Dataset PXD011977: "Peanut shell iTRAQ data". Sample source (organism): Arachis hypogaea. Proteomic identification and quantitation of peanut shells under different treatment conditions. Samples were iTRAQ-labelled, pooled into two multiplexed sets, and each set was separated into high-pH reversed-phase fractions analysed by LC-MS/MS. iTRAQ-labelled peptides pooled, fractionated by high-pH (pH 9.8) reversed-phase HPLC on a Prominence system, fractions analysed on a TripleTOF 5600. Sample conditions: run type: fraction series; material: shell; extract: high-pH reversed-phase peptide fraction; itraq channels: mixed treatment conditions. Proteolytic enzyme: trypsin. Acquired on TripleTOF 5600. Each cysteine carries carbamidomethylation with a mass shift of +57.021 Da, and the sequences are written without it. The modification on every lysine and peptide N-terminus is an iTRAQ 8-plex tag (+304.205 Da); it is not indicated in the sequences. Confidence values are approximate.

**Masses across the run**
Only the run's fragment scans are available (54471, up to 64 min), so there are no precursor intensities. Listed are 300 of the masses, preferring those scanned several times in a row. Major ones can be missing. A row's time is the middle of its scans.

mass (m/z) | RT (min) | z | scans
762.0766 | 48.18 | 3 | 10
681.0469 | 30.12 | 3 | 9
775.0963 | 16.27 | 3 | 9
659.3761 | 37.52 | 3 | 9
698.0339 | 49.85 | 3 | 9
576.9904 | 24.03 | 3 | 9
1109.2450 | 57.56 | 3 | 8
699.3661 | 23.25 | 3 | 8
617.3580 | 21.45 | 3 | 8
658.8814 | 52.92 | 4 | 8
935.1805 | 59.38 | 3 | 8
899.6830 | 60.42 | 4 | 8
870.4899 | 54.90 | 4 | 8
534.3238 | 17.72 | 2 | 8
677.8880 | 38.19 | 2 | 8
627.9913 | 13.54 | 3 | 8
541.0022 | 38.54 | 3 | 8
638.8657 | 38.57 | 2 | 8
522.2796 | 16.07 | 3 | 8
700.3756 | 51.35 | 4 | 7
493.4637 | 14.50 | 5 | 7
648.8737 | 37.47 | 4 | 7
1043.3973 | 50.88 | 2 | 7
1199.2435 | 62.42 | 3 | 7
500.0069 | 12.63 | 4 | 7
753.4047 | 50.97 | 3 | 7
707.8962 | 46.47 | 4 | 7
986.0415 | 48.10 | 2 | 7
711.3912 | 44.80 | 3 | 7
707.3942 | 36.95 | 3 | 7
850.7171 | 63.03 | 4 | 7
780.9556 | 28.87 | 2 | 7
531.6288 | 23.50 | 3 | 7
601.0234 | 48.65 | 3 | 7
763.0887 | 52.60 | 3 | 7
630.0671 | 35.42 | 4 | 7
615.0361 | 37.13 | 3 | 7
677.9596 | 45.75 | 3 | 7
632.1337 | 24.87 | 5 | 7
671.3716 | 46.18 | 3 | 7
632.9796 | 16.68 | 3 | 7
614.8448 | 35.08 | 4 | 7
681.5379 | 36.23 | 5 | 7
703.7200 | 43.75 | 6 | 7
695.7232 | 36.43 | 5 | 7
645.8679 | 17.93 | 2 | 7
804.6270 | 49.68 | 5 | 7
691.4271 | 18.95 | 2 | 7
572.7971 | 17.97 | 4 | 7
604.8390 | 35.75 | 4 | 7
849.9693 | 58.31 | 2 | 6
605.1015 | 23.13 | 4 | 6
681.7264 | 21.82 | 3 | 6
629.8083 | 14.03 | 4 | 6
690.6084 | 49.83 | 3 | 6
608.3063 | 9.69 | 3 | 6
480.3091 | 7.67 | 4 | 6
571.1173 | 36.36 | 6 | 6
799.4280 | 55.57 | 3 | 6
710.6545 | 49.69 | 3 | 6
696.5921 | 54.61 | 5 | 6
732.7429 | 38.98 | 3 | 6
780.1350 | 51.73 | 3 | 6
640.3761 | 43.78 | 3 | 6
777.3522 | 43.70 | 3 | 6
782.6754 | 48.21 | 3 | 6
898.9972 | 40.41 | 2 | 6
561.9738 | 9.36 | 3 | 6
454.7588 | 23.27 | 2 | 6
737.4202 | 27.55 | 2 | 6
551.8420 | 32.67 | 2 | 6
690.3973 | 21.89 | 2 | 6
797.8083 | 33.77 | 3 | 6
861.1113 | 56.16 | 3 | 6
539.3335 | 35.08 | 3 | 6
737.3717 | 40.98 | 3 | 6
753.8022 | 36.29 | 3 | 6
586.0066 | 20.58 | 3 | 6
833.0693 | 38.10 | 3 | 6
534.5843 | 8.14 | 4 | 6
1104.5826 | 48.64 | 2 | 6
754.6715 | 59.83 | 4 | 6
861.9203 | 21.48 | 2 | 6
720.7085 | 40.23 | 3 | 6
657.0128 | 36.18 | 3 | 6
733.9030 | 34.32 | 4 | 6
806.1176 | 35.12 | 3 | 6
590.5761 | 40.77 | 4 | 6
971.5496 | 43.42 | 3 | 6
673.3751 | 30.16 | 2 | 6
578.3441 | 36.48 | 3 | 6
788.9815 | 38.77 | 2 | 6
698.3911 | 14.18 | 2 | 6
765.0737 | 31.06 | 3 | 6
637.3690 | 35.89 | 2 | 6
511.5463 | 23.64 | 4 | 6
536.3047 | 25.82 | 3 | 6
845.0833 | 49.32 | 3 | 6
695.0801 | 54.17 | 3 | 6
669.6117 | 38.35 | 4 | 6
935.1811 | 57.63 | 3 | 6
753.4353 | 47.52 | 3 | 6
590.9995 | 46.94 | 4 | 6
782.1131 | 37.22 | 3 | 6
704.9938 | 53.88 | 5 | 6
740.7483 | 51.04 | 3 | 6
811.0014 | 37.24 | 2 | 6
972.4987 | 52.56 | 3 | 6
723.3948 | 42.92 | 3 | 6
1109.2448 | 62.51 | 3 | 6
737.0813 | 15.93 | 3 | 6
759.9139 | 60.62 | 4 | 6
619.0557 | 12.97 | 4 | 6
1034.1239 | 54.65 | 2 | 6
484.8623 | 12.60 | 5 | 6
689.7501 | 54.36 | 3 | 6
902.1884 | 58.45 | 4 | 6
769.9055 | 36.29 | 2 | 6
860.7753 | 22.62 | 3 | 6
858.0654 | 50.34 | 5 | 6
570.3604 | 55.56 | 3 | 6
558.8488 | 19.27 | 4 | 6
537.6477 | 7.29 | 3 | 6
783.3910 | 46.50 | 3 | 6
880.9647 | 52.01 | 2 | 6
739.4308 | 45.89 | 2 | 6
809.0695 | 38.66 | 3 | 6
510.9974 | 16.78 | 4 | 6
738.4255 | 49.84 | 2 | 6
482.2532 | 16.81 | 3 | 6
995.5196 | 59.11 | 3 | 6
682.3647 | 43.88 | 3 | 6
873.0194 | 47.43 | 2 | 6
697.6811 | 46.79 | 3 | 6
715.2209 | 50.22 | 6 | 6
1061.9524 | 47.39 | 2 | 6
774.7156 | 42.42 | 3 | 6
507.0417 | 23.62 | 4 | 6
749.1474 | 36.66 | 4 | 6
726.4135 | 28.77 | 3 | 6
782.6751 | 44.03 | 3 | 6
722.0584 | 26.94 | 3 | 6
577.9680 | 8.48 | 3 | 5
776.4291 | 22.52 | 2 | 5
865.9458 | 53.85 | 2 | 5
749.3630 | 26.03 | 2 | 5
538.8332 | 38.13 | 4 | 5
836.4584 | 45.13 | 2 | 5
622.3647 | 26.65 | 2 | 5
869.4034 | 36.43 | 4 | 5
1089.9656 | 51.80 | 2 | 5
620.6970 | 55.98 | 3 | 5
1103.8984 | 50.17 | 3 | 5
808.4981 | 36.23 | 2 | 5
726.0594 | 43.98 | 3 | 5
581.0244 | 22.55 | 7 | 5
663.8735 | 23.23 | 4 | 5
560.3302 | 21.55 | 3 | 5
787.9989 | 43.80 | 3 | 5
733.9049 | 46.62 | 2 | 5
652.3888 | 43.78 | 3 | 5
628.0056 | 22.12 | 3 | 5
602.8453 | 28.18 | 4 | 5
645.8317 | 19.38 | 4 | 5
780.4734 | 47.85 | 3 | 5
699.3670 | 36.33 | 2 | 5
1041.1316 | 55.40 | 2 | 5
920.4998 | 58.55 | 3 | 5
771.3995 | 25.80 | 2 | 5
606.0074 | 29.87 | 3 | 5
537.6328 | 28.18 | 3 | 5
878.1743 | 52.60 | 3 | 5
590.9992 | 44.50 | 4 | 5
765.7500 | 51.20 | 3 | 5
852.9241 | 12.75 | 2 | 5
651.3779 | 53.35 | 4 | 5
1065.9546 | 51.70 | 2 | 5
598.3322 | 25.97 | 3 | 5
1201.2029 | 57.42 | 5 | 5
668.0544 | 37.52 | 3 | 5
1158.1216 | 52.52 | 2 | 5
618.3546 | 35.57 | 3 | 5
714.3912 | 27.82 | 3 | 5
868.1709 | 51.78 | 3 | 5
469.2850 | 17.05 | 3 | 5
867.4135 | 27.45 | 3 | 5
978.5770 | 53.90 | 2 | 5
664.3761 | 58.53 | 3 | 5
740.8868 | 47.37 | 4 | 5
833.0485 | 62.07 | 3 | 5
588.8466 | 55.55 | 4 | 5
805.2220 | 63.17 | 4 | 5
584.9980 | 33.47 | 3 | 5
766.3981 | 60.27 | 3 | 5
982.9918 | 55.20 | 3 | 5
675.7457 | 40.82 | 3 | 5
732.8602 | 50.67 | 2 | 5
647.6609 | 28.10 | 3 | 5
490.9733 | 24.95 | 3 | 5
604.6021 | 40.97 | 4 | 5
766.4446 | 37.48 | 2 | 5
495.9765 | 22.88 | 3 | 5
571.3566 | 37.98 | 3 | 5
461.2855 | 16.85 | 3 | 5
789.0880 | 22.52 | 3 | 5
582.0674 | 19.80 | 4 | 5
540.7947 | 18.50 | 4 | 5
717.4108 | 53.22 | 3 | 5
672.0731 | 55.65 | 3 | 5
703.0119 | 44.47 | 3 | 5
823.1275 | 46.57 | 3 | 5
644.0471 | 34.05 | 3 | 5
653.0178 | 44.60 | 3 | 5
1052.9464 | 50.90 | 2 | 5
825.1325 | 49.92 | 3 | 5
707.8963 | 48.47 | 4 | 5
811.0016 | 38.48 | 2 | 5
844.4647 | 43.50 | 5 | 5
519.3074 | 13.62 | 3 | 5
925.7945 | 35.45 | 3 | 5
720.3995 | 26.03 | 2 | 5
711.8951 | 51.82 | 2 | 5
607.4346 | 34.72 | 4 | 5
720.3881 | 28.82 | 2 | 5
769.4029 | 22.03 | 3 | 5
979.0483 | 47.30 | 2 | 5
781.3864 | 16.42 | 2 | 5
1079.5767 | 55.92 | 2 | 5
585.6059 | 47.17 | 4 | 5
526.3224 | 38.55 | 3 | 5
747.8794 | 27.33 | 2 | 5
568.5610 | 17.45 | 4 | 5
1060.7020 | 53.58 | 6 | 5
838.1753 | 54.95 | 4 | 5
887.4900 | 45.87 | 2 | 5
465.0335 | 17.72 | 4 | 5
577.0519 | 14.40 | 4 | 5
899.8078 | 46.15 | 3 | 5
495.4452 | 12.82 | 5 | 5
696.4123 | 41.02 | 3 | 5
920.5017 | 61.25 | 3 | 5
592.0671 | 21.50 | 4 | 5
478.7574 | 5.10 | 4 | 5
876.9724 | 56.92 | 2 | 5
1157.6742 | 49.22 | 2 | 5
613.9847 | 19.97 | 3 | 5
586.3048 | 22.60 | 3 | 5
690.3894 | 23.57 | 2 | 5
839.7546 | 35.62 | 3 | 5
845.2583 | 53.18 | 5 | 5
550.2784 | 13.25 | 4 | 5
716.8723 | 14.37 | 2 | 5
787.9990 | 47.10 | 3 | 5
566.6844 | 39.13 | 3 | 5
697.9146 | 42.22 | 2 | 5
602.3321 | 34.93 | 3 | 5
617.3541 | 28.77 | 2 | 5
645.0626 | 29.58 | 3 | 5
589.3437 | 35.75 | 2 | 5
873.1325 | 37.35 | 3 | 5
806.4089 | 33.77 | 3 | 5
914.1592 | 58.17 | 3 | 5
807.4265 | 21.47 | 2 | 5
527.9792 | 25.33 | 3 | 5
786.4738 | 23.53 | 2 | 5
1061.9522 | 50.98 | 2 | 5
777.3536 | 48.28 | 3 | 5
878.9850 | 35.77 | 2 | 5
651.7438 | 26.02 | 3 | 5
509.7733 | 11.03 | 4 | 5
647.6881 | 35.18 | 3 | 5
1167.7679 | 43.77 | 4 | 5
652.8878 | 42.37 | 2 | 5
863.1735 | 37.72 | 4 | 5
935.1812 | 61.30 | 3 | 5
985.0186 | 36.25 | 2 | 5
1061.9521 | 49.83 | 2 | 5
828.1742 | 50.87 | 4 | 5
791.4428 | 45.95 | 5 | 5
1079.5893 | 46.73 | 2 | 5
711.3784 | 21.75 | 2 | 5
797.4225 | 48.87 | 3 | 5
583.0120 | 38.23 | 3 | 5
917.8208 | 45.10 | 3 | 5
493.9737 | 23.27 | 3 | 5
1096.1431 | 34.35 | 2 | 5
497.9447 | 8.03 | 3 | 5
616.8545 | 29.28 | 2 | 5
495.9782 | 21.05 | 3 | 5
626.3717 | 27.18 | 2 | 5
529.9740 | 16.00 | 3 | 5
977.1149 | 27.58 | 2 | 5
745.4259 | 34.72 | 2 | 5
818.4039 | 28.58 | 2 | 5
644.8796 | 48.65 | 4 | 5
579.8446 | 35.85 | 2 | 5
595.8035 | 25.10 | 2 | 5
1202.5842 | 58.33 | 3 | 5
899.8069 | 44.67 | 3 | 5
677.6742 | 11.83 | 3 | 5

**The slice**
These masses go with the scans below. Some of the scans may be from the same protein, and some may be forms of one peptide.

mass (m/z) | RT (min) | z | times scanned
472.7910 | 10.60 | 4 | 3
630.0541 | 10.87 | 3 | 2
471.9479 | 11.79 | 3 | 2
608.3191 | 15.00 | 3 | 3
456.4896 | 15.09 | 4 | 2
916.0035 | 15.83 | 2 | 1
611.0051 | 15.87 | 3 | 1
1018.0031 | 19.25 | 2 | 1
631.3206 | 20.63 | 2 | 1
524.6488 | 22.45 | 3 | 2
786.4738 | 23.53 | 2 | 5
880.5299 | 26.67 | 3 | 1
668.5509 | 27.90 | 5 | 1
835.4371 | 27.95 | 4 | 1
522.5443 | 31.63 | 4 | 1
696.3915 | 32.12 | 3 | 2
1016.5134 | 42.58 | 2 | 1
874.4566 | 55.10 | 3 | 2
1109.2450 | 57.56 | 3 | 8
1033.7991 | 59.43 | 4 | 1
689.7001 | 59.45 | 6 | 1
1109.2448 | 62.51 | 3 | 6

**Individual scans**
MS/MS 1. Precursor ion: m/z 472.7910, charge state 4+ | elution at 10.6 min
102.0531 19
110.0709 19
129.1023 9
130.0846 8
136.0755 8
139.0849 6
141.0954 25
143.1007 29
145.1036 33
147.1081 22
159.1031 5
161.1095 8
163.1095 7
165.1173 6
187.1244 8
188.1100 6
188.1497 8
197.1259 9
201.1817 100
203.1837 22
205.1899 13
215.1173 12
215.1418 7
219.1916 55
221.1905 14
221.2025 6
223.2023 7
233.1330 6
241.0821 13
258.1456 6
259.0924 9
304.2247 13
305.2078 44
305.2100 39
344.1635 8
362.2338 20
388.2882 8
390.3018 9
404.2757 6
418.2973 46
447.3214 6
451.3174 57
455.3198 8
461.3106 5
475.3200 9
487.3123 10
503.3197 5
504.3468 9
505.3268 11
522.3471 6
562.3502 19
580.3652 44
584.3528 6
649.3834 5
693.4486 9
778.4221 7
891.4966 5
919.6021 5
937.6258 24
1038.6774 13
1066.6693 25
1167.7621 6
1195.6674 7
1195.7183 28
Labelled peaks: whole tag 305.21 | a1+ 390.30 | b1+ 418.30 | y1+ 451.32 | b2-H2O+ 487.31 | b2+ 505.33 | y2-H2O+ 562.35 | y2+ 580.37 | int. SKE 649.38 | y3+ 693.45 | int. SKEE 778.42 | b3-H2O+ 919.60 | b3+ 937.63 | a4+ 1038.68 | b4+ 1066.67 | b5+ 1195.72
Peptide: LSKEEIEK
Assignment confidence: 99%
Competing matches: none found

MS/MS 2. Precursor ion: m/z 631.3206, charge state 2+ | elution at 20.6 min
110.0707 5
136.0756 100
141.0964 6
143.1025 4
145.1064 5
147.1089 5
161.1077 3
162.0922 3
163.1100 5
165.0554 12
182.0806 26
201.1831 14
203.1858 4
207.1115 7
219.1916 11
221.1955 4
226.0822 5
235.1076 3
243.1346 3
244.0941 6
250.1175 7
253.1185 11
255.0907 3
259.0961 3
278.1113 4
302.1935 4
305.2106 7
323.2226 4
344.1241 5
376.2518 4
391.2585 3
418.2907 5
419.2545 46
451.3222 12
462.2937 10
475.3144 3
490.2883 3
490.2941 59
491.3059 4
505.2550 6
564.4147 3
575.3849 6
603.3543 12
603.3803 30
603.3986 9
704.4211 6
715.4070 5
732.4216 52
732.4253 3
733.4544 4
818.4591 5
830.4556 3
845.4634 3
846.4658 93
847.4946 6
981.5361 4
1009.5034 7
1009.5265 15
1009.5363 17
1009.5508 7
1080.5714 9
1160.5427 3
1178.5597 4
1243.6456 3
Labelled peaks: Y immonium 136.08 | y1+ 182.08 | int. EN-H2O 226.08 | y2-H2O+ 235.11 | int. LE 243.13 | int. EN 244.09 | y2+ 253.12 | a1+ 391.26 | b1+ 419.25 | a2+ 462.29 | b2+ 490.29 | a3+ 575.38 | b3+ 603.38 | b4+ 732.42 | b5+ 846.47 | a6+ 981.54 | b6+ 1009.53 | b7+ 1080.57
Peptide: NALENYAY
Assignment confidence: 99%
Competing matches: none found

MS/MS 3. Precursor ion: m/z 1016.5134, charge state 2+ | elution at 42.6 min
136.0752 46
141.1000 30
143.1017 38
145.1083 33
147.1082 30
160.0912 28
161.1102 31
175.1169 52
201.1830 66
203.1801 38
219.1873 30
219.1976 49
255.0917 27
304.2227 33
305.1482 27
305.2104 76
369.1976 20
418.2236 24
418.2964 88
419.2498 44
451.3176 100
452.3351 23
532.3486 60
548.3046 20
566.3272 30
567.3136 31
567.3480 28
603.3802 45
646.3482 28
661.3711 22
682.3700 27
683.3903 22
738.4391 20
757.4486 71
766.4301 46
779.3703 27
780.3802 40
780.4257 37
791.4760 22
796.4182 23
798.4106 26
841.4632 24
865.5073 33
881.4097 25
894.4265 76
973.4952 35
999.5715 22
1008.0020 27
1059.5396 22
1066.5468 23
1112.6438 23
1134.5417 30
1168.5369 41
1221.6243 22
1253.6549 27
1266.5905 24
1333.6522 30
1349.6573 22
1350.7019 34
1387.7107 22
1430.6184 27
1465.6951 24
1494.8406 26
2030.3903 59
Labelled peaks: Y immonium 136.08 | y1+ 175.12 | b1+ 418.30 | b2+ 532.35 | b3+ 603.38 | b4+ 766.43 | b5+ 865.51 | y7+ 894.43 | prec-NH3++ 1008.00 | b9+ 1253.65 | y11+ 1266.59
Peptide: LNAYVGTDDMLSSWR
Assignment confidence: 99%
Competing matches: none found

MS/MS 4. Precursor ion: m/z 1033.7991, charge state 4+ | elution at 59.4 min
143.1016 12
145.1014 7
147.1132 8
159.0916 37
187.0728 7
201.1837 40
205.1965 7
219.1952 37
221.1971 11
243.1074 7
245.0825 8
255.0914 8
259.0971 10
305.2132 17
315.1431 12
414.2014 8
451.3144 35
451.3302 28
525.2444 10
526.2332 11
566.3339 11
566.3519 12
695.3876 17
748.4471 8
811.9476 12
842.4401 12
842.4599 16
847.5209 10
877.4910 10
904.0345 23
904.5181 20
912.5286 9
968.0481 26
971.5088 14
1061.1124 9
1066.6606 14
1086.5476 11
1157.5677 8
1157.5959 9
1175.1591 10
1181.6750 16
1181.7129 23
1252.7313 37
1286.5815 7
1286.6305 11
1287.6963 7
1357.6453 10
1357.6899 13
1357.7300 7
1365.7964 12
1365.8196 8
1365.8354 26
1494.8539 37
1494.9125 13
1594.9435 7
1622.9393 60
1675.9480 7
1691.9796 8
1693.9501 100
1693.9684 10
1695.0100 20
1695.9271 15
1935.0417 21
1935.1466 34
Labelled peaks: W immonium 159.09 | int. DA 187.07 | int. NQ 243.11 | whole tag 305.21 | int. QW 315.14 | int. LDAN 414.20 | y1+ 451.31 | y2+ 566.35 | y3+ 695.39 | y4+ 842.46 | b11++ 904.03 | b12++ 968.05 | y5+ 971.51 | b13++ 1061.11 | b4+ 1066.66 | y7+ 1157.57 | b15++ 1175.16 | b5+ 1181.71 | b6+ 1252.73 | y8+ 1286.58 | y9+ 1357.65 | b7+ 1365.82 | b8+ 1494.85 | b9+ 1622.94 | b10-H2O+ 1675.95 | b10+ 1693.95
Peptide: TKIDDAIEQAIQWLDANQLAEADEFEDK
Assignment confidence: 99%
Competing matches: none found

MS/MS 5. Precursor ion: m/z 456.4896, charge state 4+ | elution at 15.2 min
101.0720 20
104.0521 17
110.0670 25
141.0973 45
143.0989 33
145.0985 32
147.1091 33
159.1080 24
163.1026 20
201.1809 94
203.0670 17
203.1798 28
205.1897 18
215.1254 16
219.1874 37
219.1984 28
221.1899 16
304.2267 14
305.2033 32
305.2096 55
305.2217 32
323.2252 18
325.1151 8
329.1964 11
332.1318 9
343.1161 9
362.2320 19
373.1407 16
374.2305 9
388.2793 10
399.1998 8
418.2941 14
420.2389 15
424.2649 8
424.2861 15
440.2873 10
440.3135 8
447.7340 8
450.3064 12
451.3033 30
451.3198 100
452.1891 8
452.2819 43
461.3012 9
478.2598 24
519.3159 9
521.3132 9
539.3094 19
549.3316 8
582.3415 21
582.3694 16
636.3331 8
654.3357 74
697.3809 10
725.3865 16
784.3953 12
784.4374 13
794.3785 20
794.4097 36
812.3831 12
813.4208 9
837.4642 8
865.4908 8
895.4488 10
Labelled peaks: Q immonium 101.07 | M immonium 104.05 | a1+ 424.29 | y5-H2O++ 447.73 | y1+ 451.32 | b1+ 452.28 | b2+ 539.31 | y2+ 582.37 | b3-H2O+ 636.33 | b3+ 654.34 | y3+ 697.38 | b4+ 725.39 | b5-H2O+ 794.41 | y5-NH3+ 895.45
Peptide: FSDASVQSDMK
Assignment confidence: 99%
Competing matches: none found

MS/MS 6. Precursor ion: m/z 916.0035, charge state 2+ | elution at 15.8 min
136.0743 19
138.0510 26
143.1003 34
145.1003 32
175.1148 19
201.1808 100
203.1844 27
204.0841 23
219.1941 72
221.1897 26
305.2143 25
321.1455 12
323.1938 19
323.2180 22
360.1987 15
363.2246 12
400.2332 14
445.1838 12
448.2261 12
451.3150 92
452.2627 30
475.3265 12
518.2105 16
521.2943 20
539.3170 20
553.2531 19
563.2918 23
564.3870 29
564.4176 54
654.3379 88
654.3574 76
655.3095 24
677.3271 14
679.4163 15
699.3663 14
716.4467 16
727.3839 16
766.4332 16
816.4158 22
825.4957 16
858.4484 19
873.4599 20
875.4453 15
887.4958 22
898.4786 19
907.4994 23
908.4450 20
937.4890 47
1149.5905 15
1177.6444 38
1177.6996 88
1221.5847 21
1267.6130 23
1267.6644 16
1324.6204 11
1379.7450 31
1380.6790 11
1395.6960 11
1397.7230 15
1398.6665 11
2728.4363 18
Labelled peaks: y1+ 451.32 | b2-H2O+ 521.29 | b2+ 539.32 | b3+ 654.34 | y3+ 679.42 | prec-NH3++ 907.50 | b6+ 937.49 | b9+ 1267.61 | y10+ 1379.75 | b10+ 1380.68
Peptide: FSDPSVQSDIK
Assignment confidence: 98%
Competing matches: none found

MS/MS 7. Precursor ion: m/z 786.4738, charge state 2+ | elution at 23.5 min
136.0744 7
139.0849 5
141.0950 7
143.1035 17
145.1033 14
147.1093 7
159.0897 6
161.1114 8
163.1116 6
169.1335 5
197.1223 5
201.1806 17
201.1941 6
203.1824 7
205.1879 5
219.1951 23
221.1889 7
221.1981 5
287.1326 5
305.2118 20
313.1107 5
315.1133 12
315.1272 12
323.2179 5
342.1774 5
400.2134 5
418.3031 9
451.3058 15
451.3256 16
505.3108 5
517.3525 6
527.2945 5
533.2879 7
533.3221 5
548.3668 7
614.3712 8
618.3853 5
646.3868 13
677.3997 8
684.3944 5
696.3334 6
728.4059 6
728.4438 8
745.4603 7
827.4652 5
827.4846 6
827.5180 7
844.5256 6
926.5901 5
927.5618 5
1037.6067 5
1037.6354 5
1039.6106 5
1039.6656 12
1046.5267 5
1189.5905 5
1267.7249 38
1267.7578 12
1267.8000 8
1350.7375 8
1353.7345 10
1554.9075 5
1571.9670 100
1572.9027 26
Labelled peaks: Y immonium 136.07 | whole tag 305.21 | y1+ 451.33 | a2+ 505.31 | y2+ 614.37 | a3+ 618.39 | b3+ 646.39 | b4+ 745.46 | y4+ 827.48 | b5+ 844.53 | y6+ 1039.67
Peptide: PMIVVNYK
Assignment confidence: 85%
Competing matches: none found

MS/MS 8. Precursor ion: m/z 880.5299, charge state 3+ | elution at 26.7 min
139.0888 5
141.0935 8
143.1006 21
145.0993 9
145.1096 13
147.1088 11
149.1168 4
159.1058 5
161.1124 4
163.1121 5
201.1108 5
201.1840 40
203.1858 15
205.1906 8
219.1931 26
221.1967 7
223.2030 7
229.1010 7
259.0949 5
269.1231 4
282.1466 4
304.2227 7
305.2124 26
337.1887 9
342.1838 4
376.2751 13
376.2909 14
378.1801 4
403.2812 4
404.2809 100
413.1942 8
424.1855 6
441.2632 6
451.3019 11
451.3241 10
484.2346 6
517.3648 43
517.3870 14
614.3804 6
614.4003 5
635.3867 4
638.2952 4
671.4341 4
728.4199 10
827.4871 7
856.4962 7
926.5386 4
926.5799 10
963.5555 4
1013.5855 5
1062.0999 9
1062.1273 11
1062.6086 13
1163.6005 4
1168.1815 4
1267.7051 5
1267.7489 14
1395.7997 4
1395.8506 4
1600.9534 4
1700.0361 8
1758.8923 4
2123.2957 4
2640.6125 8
Compared with scan 7, the neutral mass is about 1067.63 Da heavier. Shared peaks include scan 7's y1+, y2+ and y4+.
Labelled peaks: whole tag 305.21 | int. PMI 342.18 | a1+ 376.29 | b1+ 404.28 | int. PGPGD 424.19 | y1+ 451.32 | b2+ 517.36 | y2+ 614.38 | b4+ 671.43 | y3+ 728.42 | y4+ 827.49 | b14++ 1013.59 | y14++ 1062.10 | y14++ 13C 1062.61 | y8+ 1267.75 | b10+ 1600.95 | y9+ 1700.04
Peptide: VIPGPGDKPMIVVNYK
Assignment confidence: 99%
Competing matches: none found

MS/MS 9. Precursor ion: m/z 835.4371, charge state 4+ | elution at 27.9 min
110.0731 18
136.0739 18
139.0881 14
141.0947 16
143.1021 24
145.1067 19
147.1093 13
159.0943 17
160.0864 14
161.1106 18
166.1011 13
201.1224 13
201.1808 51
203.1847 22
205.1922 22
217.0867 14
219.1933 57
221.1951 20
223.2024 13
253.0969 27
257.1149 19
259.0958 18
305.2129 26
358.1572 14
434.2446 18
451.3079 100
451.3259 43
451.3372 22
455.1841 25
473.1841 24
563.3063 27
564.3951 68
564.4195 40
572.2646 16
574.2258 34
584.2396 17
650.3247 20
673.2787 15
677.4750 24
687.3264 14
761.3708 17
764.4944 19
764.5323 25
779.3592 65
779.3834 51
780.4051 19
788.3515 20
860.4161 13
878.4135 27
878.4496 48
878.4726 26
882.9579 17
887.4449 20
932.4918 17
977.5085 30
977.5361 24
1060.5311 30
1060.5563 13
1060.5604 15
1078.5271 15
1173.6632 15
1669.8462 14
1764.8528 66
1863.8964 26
Labelled peaks: H immonium 110.07 | Y immonium 136.07 | whole tag 305.21 | y1+ 451.33 | b2+ 563.31 | y2+ 564.40 | b3+ 650.32 | y3+ 677.48 | b4-H2O+ 761.37 | y4+ 764.53 | b4+ 779.38 | b5-H2O+ 860.42 | b5+ 878.45 | b6+ 977.51 | b7-H2O+ 1060.56 | b13+ 1764.85 | b14+ 1863.90
Peptide: EESEVVTITGYHDVPQNDEQSLLK
Assignment confidence: 90%
Competing matches: none found

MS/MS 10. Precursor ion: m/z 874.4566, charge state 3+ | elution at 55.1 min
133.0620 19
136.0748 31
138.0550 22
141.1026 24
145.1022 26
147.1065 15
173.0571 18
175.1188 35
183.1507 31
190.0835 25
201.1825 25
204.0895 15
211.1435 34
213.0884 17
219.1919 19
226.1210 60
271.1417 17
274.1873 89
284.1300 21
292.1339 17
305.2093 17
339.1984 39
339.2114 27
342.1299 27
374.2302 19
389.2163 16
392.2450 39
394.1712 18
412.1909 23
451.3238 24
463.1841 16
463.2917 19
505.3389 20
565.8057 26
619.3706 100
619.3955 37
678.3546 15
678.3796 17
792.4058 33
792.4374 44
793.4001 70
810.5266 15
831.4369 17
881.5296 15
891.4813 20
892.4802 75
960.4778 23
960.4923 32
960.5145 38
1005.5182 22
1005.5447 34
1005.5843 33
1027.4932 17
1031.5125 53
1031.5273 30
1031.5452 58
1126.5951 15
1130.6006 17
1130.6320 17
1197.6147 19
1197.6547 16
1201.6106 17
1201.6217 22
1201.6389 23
Labelled peaks: y1+ 133.06 | Y immonium 136.07 | y2-NH3+ 173.06 | y2+ 190.08 | int. QAA 271.14 | int. PDE 342.13 | b1+ 392.25 | y5+ 463.18 | b3+ 619.37 | b5+ 831.44 | b6+ 960.49 | b7+ 1031.53 | b8+ 1130.60 | b9+ 1201.64
Peptide: SINPDEAVAYGAAVQAAILSGEGN
Assignment confidence: 90%
Competing matches: none found

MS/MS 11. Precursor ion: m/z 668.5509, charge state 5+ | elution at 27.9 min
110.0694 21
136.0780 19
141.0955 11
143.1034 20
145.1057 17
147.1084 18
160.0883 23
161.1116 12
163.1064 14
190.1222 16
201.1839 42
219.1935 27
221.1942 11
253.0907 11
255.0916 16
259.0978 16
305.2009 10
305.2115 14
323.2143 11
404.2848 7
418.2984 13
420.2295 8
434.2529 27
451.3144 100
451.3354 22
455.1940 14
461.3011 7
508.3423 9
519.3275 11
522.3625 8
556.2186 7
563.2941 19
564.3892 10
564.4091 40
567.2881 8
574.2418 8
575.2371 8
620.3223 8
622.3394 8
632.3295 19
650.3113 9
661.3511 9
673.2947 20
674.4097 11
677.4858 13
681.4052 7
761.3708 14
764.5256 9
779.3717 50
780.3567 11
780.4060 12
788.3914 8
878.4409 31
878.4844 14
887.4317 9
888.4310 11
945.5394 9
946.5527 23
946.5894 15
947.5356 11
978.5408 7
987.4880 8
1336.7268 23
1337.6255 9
The same neutral mass as scan 9, at another charge and at about the same time. Shared peaks include scan 9's b2+, b4+, b5+, y1+, y2+, y3+ and y4+.
Labelled peaks: H immonium 110.07 | Y immonium 136.08 | whole tag 305.21 | b1+ 434.25 | y1+ 451.31 | b2+ 563.29 | y2+ 564.41 | a3+ 622.34 | b3-H2O+ 632.33 | y3+ 677.49 | b4-H2O+ 761.37 | y4+ 764.53 | b4+ 779.37 | b5+ 878.44
Peptide: EESEVVTITGYHDVPQNDEQSLLK
Assignment confidence: 90%
Competing matches: none found

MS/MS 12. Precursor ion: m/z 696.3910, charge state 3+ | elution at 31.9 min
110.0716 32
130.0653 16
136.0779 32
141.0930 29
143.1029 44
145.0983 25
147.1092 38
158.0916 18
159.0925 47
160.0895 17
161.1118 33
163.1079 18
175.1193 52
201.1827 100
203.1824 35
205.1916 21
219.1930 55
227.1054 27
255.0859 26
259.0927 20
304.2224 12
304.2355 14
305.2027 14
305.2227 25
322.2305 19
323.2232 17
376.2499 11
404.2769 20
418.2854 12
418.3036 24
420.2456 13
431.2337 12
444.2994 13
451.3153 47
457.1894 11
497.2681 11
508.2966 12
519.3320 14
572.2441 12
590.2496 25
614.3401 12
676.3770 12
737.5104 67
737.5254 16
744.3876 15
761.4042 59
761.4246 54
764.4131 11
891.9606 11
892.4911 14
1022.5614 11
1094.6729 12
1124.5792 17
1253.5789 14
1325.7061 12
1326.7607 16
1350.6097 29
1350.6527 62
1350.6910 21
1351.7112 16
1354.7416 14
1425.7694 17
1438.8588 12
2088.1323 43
Labelled peaks: y1-NH3+ 158.09 | W immonium 159.09 | y1+ 175.12 | y4+ 444.30 | int. PETFD 590.25 | b1+ 737.51 | y6-NH3+ 744.39 | y6+ 761.40 | b10-NH3++ 891.96 | y10+ 1253.58 | b6+ 1326.76 | y11+ 1350.65
Peptide: KPETFDWMVGIR
Assignment confidence: 90%
Competing matches: none found

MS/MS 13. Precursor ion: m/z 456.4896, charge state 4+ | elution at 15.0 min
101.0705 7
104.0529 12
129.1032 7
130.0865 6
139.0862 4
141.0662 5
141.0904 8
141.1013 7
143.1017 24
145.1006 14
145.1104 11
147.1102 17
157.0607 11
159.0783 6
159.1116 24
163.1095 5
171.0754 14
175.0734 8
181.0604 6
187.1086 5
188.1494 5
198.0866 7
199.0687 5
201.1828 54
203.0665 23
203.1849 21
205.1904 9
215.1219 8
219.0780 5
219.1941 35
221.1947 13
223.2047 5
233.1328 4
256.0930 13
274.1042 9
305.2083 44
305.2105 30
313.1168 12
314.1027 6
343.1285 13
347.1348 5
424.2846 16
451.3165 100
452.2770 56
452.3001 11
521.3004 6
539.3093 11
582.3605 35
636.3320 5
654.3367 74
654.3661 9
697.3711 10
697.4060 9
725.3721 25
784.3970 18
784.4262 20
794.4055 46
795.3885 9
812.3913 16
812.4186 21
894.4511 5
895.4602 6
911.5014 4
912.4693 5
The same precursor as scan 5 and at about the same time. Recurring here: that scan's b1+, b2+, b3+, b4+, y1+, y2+ and y3+.
Labelled peaks: Q immonium 101.07 | M immonium 104.05 | int. SV-CO 159.11 | int. SV 187.11 | int. SD 203.07 | int. SDA-H2O 256.09 | int. SDA 274.10 | whole tag 305.21 | a1+ 424.28 | y1+ 451.32 | b1+ 452.28 | b2-H2O+ 521.30 | b2+ 539.31 | y2+ 582.36 | b3-H2O+ 636.33 | b3+ 654.34 | y3+ 697.37 | b4+ 725.37 | y4+ 784.43 | b5-H2O+ 794.41 | y5-H2O+ 894.45 | y5-H2O+ 13C 895.46 | y5+ 912.47
Peptide: FSDASVQSDMK
Assignment confidence: 99%
Competing matches: none found

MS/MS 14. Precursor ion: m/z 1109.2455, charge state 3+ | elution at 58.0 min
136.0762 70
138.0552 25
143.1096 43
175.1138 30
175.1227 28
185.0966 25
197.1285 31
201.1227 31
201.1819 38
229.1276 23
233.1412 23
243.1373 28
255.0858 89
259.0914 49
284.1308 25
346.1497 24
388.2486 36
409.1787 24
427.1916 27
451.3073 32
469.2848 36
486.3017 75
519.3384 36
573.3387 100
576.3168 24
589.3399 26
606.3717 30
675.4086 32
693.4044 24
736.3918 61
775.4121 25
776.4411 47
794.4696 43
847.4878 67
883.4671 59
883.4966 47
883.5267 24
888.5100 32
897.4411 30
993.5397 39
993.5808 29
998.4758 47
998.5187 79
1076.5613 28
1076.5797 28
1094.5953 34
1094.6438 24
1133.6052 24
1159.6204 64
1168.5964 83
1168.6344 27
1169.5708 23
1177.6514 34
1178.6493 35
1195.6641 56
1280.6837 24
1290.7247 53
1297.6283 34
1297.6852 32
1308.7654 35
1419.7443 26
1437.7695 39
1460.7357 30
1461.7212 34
Labelled peaks: Y immonium 136.08 | int. LS 201.12 | y4-NH3+ 469.28 | y4+ 486.30 | b2+ 519.34 | y5+ 573.34 | b3+ 606.37 | b4-H2O+ 675.41 | b4+ 693.40 | y6+ 736.39 | b5-H2O+ 776.44 | b5+ 794.47 | b6-H2O+ 847.49 | y7+ 883.47 | b7+ 993.54 | y8+ 998.48 | b8-H2O+ 1076.58 | b8+ 1094.60 | y10+ 1168.60 | b9-H2O+ 1177.65 | b9-H2O+ 13C 1178.65 | b9+ 1195.66 | b10-H2O+ 1290.72 | y11+ 1297.63 | b11-H2O+ 1419.74 | b11+ 1437.77 | y26++ 1460.74
Peptide: TLSSTAQTTIEIDSLYEGIDFYSPITR
Assignment confidence: 99%
Competing matches: none found

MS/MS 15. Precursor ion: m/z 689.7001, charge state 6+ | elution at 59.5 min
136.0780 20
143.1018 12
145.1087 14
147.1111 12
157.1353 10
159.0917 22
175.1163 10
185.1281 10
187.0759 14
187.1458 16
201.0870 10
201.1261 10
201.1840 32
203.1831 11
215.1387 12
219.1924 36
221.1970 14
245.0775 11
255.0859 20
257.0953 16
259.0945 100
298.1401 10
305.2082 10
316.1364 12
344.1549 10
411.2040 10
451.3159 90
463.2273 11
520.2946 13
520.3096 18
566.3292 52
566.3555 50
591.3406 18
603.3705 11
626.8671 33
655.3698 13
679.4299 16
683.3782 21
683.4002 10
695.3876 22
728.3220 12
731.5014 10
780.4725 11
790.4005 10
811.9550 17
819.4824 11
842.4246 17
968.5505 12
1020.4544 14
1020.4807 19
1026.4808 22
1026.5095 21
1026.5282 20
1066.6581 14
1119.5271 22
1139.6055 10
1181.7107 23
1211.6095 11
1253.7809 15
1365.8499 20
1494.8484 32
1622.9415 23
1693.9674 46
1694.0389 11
Labelled peaks: W immonium 159.09 | y1+ 451.32 | y2+ 566.36 | b5++ 591.34 | b6++ 626.87 | b7++ 683.40 | y3+ 695.39 | b9++ 811.96 | b4+ 1066.66 | b5+ 1181.71 | y18-NH3++ 1211.61 | b8+ 1494.85 | b9+ 1622.94 | b10+ 1693.97
Peptide: TKIDDAIEQAIQWLDANQLAEADEFEDK isolated at M+1
Assignment confidence: 70%
Competing matches: TKIDDAIEQAIQ(+0.98)WLDANQLAEADEFEDK (10%); TKIDDAIEQAIQWLDAN(+0.98)QLAEADEFEDK (10%)
The extra dalton could be deamidation or an isotope peak.

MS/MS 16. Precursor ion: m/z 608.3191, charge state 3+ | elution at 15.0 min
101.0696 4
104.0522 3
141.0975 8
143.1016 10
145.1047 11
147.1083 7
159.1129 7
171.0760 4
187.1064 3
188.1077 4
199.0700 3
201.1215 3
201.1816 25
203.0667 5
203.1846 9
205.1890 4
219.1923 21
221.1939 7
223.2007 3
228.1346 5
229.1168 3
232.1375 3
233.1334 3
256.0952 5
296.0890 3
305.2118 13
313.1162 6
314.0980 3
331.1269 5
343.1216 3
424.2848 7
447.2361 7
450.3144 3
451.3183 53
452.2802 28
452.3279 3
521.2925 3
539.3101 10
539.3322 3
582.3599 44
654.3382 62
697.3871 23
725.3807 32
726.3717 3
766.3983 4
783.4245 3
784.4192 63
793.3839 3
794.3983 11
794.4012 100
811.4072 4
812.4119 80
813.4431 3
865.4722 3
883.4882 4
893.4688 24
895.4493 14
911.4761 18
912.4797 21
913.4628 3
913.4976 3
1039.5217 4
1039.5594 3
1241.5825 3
The same neutral mass as scan 5, at another charge and at about the same time. The peaks in common include scan 5's b1+, b2+, b3+, b4+, y1+, y2+ and y3+.
Labelled peaks: Q immonium 101.07 | M immonium 104.05 | int. SV-CO 159.11 | int. SV 187.11 | int. SD 203.07 | int. VQ 228.13 | whole tag 305.21 | int. QSD-H2O 313.12 | int. QSD 331.13 | a1+ 424.28 | y1+ 451.32 | b1+ 452.28 | b2-H2O+ 521.29 | b2+ 539.31 | y2+ 582.36 | b3+ 654.34 | y3+ 697.39 | b4+ 725.38 | y4-H2O+ 766.40 | y4+ 784.42 | b5-H2O+ 794.40 | b5+ 812.41 | a6+ 883.49 | b6-H2O+ 893.47 | y5-NH3+ 895.45 | b6+ 911.48 | y5+ 912.48 | b7+ 1039.52 | b9+ 1241.58
Peptide: FSDASVQSDMK
Assignment confidence: 99%
Competing matches: none found

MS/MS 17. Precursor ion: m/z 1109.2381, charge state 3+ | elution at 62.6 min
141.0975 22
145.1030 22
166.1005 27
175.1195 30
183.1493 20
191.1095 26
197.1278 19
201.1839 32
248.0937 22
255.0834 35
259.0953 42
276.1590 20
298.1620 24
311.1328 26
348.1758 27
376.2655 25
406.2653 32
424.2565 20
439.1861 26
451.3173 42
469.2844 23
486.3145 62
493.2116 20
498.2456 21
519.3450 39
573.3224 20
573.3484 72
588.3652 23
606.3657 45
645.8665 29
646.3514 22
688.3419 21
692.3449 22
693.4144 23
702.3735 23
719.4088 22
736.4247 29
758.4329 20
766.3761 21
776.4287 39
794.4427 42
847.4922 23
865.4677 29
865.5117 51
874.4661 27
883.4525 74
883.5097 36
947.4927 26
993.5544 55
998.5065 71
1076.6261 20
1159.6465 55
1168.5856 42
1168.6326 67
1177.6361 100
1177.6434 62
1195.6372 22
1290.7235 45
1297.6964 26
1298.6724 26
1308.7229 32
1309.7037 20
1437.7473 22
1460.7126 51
The same precursor as scan 14, but 5 min later. Recurring here: that scan's b2+, b3+, b4+, b7+, b9+, b11+, y7+ and y10+.
Labelled peaks: y1+ 175.12 | b1+ 406.27 | y4-NH3+ 469.28 | b2+ 519.35 | b3-H2O+ 588.37 | b3+ 606.37 | b4+ 693.41 | b5+ 794.44 | b6-H2O+ 847.49 | y7-H2O+ 865.47 | y7+ 883.45 | b7+ 993.55 | y8+ 998.51 | y10+ 1168.59 | b9-H2O+ 1177.64 | b9+ 1195.64 | b10-H2O+ 1290.72 | b10+ 1308.72 | b11+ 1437.75 | y12+ 1460.71
Peptide: TLSSTAQTTIEIDSLYEGIDFYSPITR
Assignment confidence: 99%
Competing matches: none found

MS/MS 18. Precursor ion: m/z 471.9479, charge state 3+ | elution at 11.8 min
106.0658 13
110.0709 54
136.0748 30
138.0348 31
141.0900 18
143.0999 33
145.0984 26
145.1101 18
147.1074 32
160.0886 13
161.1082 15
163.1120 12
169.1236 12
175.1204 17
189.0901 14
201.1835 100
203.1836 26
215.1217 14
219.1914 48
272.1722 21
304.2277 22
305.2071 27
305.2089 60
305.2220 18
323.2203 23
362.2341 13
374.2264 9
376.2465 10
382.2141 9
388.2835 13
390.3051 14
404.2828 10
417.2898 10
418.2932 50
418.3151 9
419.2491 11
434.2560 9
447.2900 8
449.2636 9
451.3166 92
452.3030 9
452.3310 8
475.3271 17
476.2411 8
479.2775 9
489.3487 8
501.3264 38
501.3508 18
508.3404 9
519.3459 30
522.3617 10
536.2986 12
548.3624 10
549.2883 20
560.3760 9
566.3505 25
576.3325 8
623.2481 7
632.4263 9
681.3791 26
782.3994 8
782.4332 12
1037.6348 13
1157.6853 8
Labelled peaks: a1+ 390.31 | b1+ 418.29 | y1+ 451.32 | b2-H2O+ 501.33 | b2+ 519.35 | y2+ 566.35 | b3+ 632.43 | y3+ 681.38 | y4+ 782.43
Peptide: ITITN(+0.98)DK
Assignment confidence: 99%
Competing matches: none found

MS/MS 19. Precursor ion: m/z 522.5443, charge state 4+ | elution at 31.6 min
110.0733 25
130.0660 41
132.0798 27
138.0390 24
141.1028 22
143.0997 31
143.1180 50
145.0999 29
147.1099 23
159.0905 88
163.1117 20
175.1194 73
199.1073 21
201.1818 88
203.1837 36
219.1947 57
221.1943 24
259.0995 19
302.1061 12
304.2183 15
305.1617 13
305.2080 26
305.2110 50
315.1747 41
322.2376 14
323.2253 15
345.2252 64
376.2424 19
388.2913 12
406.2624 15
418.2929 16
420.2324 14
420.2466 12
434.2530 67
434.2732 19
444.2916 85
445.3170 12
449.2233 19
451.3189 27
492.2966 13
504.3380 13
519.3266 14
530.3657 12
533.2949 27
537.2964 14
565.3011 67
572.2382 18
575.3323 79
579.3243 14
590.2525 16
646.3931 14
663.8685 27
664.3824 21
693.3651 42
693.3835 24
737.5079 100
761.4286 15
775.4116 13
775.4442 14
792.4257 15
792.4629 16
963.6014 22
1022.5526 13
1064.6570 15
The same neutral mass as scan 12, at another charge and at about the same time. Recurring here: that scan's b1+, y1+ and y4+.
Labelled peaks: W immonium 159.09 | y1+ 175.12 | whole tag 305.21 | y3+ 345.23 | y4+ 444.29 | y5+ 575.33 | b6++ 663.87 | b1+ 737.51 | b3+ 963.60 | b4+ 1064.66
Peptide: KPETFDWMVGIR
Assignment confidence: 99%
Competing matches: none found

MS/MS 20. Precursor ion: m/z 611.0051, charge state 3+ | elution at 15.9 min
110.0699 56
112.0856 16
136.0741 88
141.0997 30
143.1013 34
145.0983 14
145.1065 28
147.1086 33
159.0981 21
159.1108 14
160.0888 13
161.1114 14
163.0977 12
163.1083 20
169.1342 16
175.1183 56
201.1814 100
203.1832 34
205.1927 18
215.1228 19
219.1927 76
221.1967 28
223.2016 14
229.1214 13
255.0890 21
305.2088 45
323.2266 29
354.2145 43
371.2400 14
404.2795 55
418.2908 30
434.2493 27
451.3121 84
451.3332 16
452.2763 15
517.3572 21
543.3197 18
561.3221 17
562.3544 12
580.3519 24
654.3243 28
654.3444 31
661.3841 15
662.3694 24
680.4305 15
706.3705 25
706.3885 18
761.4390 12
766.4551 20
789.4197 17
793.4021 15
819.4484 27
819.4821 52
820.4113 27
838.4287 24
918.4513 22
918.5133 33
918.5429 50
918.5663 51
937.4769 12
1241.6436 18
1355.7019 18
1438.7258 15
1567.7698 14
The same neutral mass as scan 6, in a different charge state and at about the same time. The peaks in common include that scan's b3+, b6+ and y1+.
Labelled peaks: whole tag 305.21 | y1+ 451.31 | b1+ 452.28 | b3+ 654.34 | y4+ 766.46 | b5-H2O+ 820.41 | b5+ 838.43 | b6+ 937.48
Peptide: FSDPSVQSDIK
Assignment confidence: 90%
Competing matches: none found

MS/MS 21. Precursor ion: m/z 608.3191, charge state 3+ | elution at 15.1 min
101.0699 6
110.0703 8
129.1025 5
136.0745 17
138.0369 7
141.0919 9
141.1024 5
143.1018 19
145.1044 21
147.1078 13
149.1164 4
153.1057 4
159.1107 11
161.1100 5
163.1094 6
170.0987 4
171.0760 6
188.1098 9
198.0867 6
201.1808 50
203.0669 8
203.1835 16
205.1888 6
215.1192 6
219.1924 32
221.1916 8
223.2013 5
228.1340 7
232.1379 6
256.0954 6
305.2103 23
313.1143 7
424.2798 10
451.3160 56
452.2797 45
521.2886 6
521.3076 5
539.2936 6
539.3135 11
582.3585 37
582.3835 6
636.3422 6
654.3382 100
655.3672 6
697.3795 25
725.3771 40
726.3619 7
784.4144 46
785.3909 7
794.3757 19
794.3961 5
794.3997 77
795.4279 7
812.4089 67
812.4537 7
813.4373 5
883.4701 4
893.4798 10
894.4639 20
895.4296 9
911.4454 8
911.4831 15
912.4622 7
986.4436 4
The same precursor as scan 16 and at about the same time. The peaks in common include scan 16's b4+, b5+, b6+, y1+, y2+, y3+, y4+ and y5+.
Labelled peaks: Q immonium 101.07 | int. SD 203.07 | int. VQ 228.13 | whole tag 305.21 | a1+ 424.28 | y1+ 451.32 | b1+ 452.28 | b2-H2O+ 521.31 | b2+ 539.31 | y2+ 582.36 | b3+ 654.34 | y3+ 697.38 | b4+ 725.38 | y4+ 784.41 | b5-H2O+ 794.40 | b5+ 812.41 | y5-H2O+ 894.46 | b6+ 911.48 | y5+ 912.46
Peptide: FSDASVQSDMK
Assignment confidence: 99%
Competing matches: none found

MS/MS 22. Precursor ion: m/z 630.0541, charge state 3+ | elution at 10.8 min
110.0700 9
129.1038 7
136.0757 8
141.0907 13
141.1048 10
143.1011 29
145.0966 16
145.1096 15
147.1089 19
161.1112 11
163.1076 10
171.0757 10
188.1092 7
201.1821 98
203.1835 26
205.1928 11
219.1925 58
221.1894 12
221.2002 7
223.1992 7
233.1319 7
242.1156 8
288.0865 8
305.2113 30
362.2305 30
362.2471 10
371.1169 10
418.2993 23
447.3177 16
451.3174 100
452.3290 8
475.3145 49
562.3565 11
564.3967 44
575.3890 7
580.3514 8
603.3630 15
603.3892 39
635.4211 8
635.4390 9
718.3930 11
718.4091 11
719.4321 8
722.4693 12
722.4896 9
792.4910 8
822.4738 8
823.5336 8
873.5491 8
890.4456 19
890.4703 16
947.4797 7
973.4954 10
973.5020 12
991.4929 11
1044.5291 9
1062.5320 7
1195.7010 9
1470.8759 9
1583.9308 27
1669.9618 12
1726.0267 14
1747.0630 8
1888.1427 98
The same neutral mass as scan 1, at another charge and at about the same time. Shared peaks include scan 1's b1+, b5+, y1+ and y2+.
Labelled peaks: whole tag 305.21 | b1+ 418.30 | y1+ 451.32 | y2-H2O+ 562.36 | y2+ 580.35 | b7++ 719.43 | y4+ 822.47 | b5+ 1195.70 | y7+ 1470.88 | prec+ 1888.14
Peptide: LSKEEIEK
Assignment confidence: 90%
Competing matches: none found

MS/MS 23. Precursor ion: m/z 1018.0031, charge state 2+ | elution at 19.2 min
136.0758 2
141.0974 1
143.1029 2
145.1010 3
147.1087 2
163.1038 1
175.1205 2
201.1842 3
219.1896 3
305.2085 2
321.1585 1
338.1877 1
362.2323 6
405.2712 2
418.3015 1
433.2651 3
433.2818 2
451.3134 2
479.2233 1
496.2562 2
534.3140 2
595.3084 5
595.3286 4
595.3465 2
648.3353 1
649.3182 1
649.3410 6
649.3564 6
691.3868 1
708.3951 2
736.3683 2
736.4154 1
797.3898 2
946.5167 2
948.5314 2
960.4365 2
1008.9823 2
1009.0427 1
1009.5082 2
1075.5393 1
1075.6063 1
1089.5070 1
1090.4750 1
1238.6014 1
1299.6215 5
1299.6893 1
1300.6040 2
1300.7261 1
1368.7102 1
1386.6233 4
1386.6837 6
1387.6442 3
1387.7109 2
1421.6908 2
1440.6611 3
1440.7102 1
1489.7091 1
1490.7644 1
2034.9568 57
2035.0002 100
Labelled peaks: Y immonium 136.08 | y1+ 175.12 | whole tag 305.21 | y2-NH3+ 321.16 | y2+ 338.19 | b1+ 362.23 | a2+ 405.27 | b2+ 433.27 | y4-NH3+ 479.22 | y4+ 496.26 | b3+ 534.31 | y5+ 595.33 | b4+ 649.34 | b5+ 736.37 | y7+ 797.39 | b7+ 946.52 | y8+ 960.44 | prec-H2O++ 1008.98 | b8+ 1075.54 | b9+ 1238.60 | y11+ 1299.62 | y12+ 1386.62 | b11+ 1440.66
Peptide: GATDSPIEYSDVSAYR
Assignment confidence: 99%
Competing matches: none found

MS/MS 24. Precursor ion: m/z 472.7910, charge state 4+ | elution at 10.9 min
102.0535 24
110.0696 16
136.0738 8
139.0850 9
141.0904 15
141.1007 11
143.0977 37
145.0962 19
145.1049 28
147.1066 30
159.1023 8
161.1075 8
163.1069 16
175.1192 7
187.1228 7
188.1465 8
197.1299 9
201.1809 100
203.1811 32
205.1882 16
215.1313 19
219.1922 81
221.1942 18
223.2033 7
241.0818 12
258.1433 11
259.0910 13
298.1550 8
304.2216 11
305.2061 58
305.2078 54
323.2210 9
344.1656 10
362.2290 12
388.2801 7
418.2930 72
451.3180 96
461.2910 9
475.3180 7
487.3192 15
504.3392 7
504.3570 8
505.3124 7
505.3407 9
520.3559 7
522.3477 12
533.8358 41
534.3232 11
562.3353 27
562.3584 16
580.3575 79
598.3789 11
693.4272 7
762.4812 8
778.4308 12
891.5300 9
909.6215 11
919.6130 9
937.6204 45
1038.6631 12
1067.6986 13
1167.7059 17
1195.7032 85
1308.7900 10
Same precursor as scan 1 and at about the same time. The peaks in common include scan 1's b1+, b3+, b5+, y1+ and y2+.
Labelled peaks: E immonium 102.05 | whole tag 305.21 | b1+ 418.29 | y1+ 451.32 | b2-H2O+ 487.32 | b4++ 533.84 | y2+ 580.36 | a3+ 909.62 | b3-H2O+ 919.61 | b3+ 937.62 | a5+ 1167.71 | b5+ 1195.70 | b6+ 1308.79
Peptide: LSKEEIEK
Assignment confidence: 99%
Competing matches: none found

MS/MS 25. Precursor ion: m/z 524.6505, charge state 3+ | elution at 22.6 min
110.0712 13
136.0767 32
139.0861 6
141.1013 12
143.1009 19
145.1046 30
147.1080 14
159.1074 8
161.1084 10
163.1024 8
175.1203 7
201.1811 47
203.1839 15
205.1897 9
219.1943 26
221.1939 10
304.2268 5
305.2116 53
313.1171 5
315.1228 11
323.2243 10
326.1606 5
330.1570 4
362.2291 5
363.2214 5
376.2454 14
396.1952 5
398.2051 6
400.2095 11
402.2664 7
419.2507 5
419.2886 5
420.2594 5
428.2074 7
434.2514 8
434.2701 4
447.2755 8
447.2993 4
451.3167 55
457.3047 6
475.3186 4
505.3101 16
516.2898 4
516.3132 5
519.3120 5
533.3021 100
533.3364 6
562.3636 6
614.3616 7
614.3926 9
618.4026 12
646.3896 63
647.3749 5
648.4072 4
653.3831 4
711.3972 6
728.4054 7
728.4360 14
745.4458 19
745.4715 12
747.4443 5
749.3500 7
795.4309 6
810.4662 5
Same neutral mass as scan 7, in a different charge state. Recurring here: that scan's b3+, b4+ and y1+.
Labelled peaks: Y immonium 136.08 | whole tag 305.21 | b1+ 402.27 | y1+ 451.32 | a2+ 505.31 | b2+ 533.30 | y2+ 614.39 | a3+ 618.40 | b3+ 646.39 | y3-NH3+ 711.40 | y3+ 728.44 | b4+ 745.45 | y4-NH3+ 810.47
Peptide: PMIVVNYK
Assignment confidence: 99%
Competing matches: none found

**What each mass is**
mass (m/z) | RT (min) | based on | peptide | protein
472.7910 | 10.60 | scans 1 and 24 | LSKEEIEK | Heat shock cognate 70 kDa protein (A0A445A9Y6)
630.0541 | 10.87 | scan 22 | LSKEEIEK | Heat shock cognate 70 kDa protein (A0A445A9Y6)
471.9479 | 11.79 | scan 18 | ITITN(+0.98)DK | Heat shock cognate 70 kDa protein (A0A445A9Y6)
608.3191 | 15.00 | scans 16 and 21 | FSDASVQSDMK | Heat shock cognate 70 kDa protein (A0A445A9Y6)
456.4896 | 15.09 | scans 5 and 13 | FSDASVQSDMK | Heat shock cognate 70 kDa protein (A0A445A9Y6)
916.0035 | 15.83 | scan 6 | FSDPSVQSDIK | a variant or close relative of Heat shock cognate 70 kDa protein (A0A445A9Y6)
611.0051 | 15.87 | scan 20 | FSDPSVQSDIK | a variant or close relative of Heat shock cognate 70 kDa protein (A0A445A9Y6)
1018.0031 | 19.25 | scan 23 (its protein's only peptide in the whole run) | GATDSPIEYSDVSAYR | CYRIA/CYRIB Rac1 binding domain-containing protein (A0A445CP64) (rests on one peptide)
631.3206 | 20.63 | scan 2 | NALENYAY | Heat shock cognate 70 kDa protein (A0A445A9Y6)
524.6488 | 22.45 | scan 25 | PMIVVNYK | Heat shock cognate 70 kDa protein (A0A445A9Y6)
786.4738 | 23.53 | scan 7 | PMIVVNYK | Heat shock cognate 70 kDa protein (A0A445A9Y6)
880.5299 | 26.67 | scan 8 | VIPGPGDKPMIVVNYK | Heat shock cognate 70 kDa protein (A0A445A9Y6)
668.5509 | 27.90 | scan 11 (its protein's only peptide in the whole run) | EESEVVTITGYHDVPQNDEQSLLK | Uncharacterized protein (A0A445BRT0) (rests on one peptide)
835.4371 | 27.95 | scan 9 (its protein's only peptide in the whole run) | EESEVVTITGYHDVPQNDEQSLLK | Uncharacterized protein (A0A445BRT0) (rests on one peptide)
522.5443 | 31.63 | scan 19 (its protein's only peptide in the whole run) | KPETFDWMVGIR | IAA-amino acid hydrolase ILR1-like (A0A6B9V3R0) (rests on one peptide)
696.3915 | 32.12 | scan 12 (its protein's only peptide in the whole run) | KPETFDWMVGIR | IAA-amino acid hydrolase ILR1-like (A0A6B9V3R0) (rests on one peptide)
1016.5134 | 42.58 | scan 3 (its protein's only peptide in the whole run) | LNAYVGTDDMLSSWR | Protein kinase domain-containing protein (A0A445D1H8) (rests on one peptide)
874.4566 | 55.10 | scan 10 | SINPDEAVAYGAAVQAAILSGEGN | Heat shock cognate 70 kDa protein (A0A445A9Y6)
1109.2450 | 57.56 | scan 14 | TLSSTAQTTIEIDSLYEGIDFYSPITR | a variant or close relative of Heat shock cognate 70 kDa protein (A0A445A9Y6)
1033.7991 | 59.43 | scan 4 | TKIDDAIEQAIQWLDANQLAEADEFEDK | a variant or close relative of Heat shock cognate 70 kDa protein (A0A445A9Y6)
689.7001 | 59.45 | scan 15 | TKIDDAIEQAIQWLDANQLAEADEFEDK isolated at M+1 (uncertain) | a variant or close relative of Heat shock cognate 70 kDa protein (A0A445A9Y6)
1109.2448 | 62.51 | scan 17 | TLSSTAQTTIEIDSLYEGIDFYSPITR | a variant or close relative of Heat shock cognate 70 kDa protein (A0A445A9Y6)

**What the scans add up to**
- Scans 1, 2, 4, 5, 6, 7, 8, 10, 13, 14, 15, 16, 17, 18, 20, 21, 22, 24 and 25: 10 peptides of Heat shock cognate 70 kDa protein (Ahy_B03g068396, A0A445A9Y6) or of its close relatives.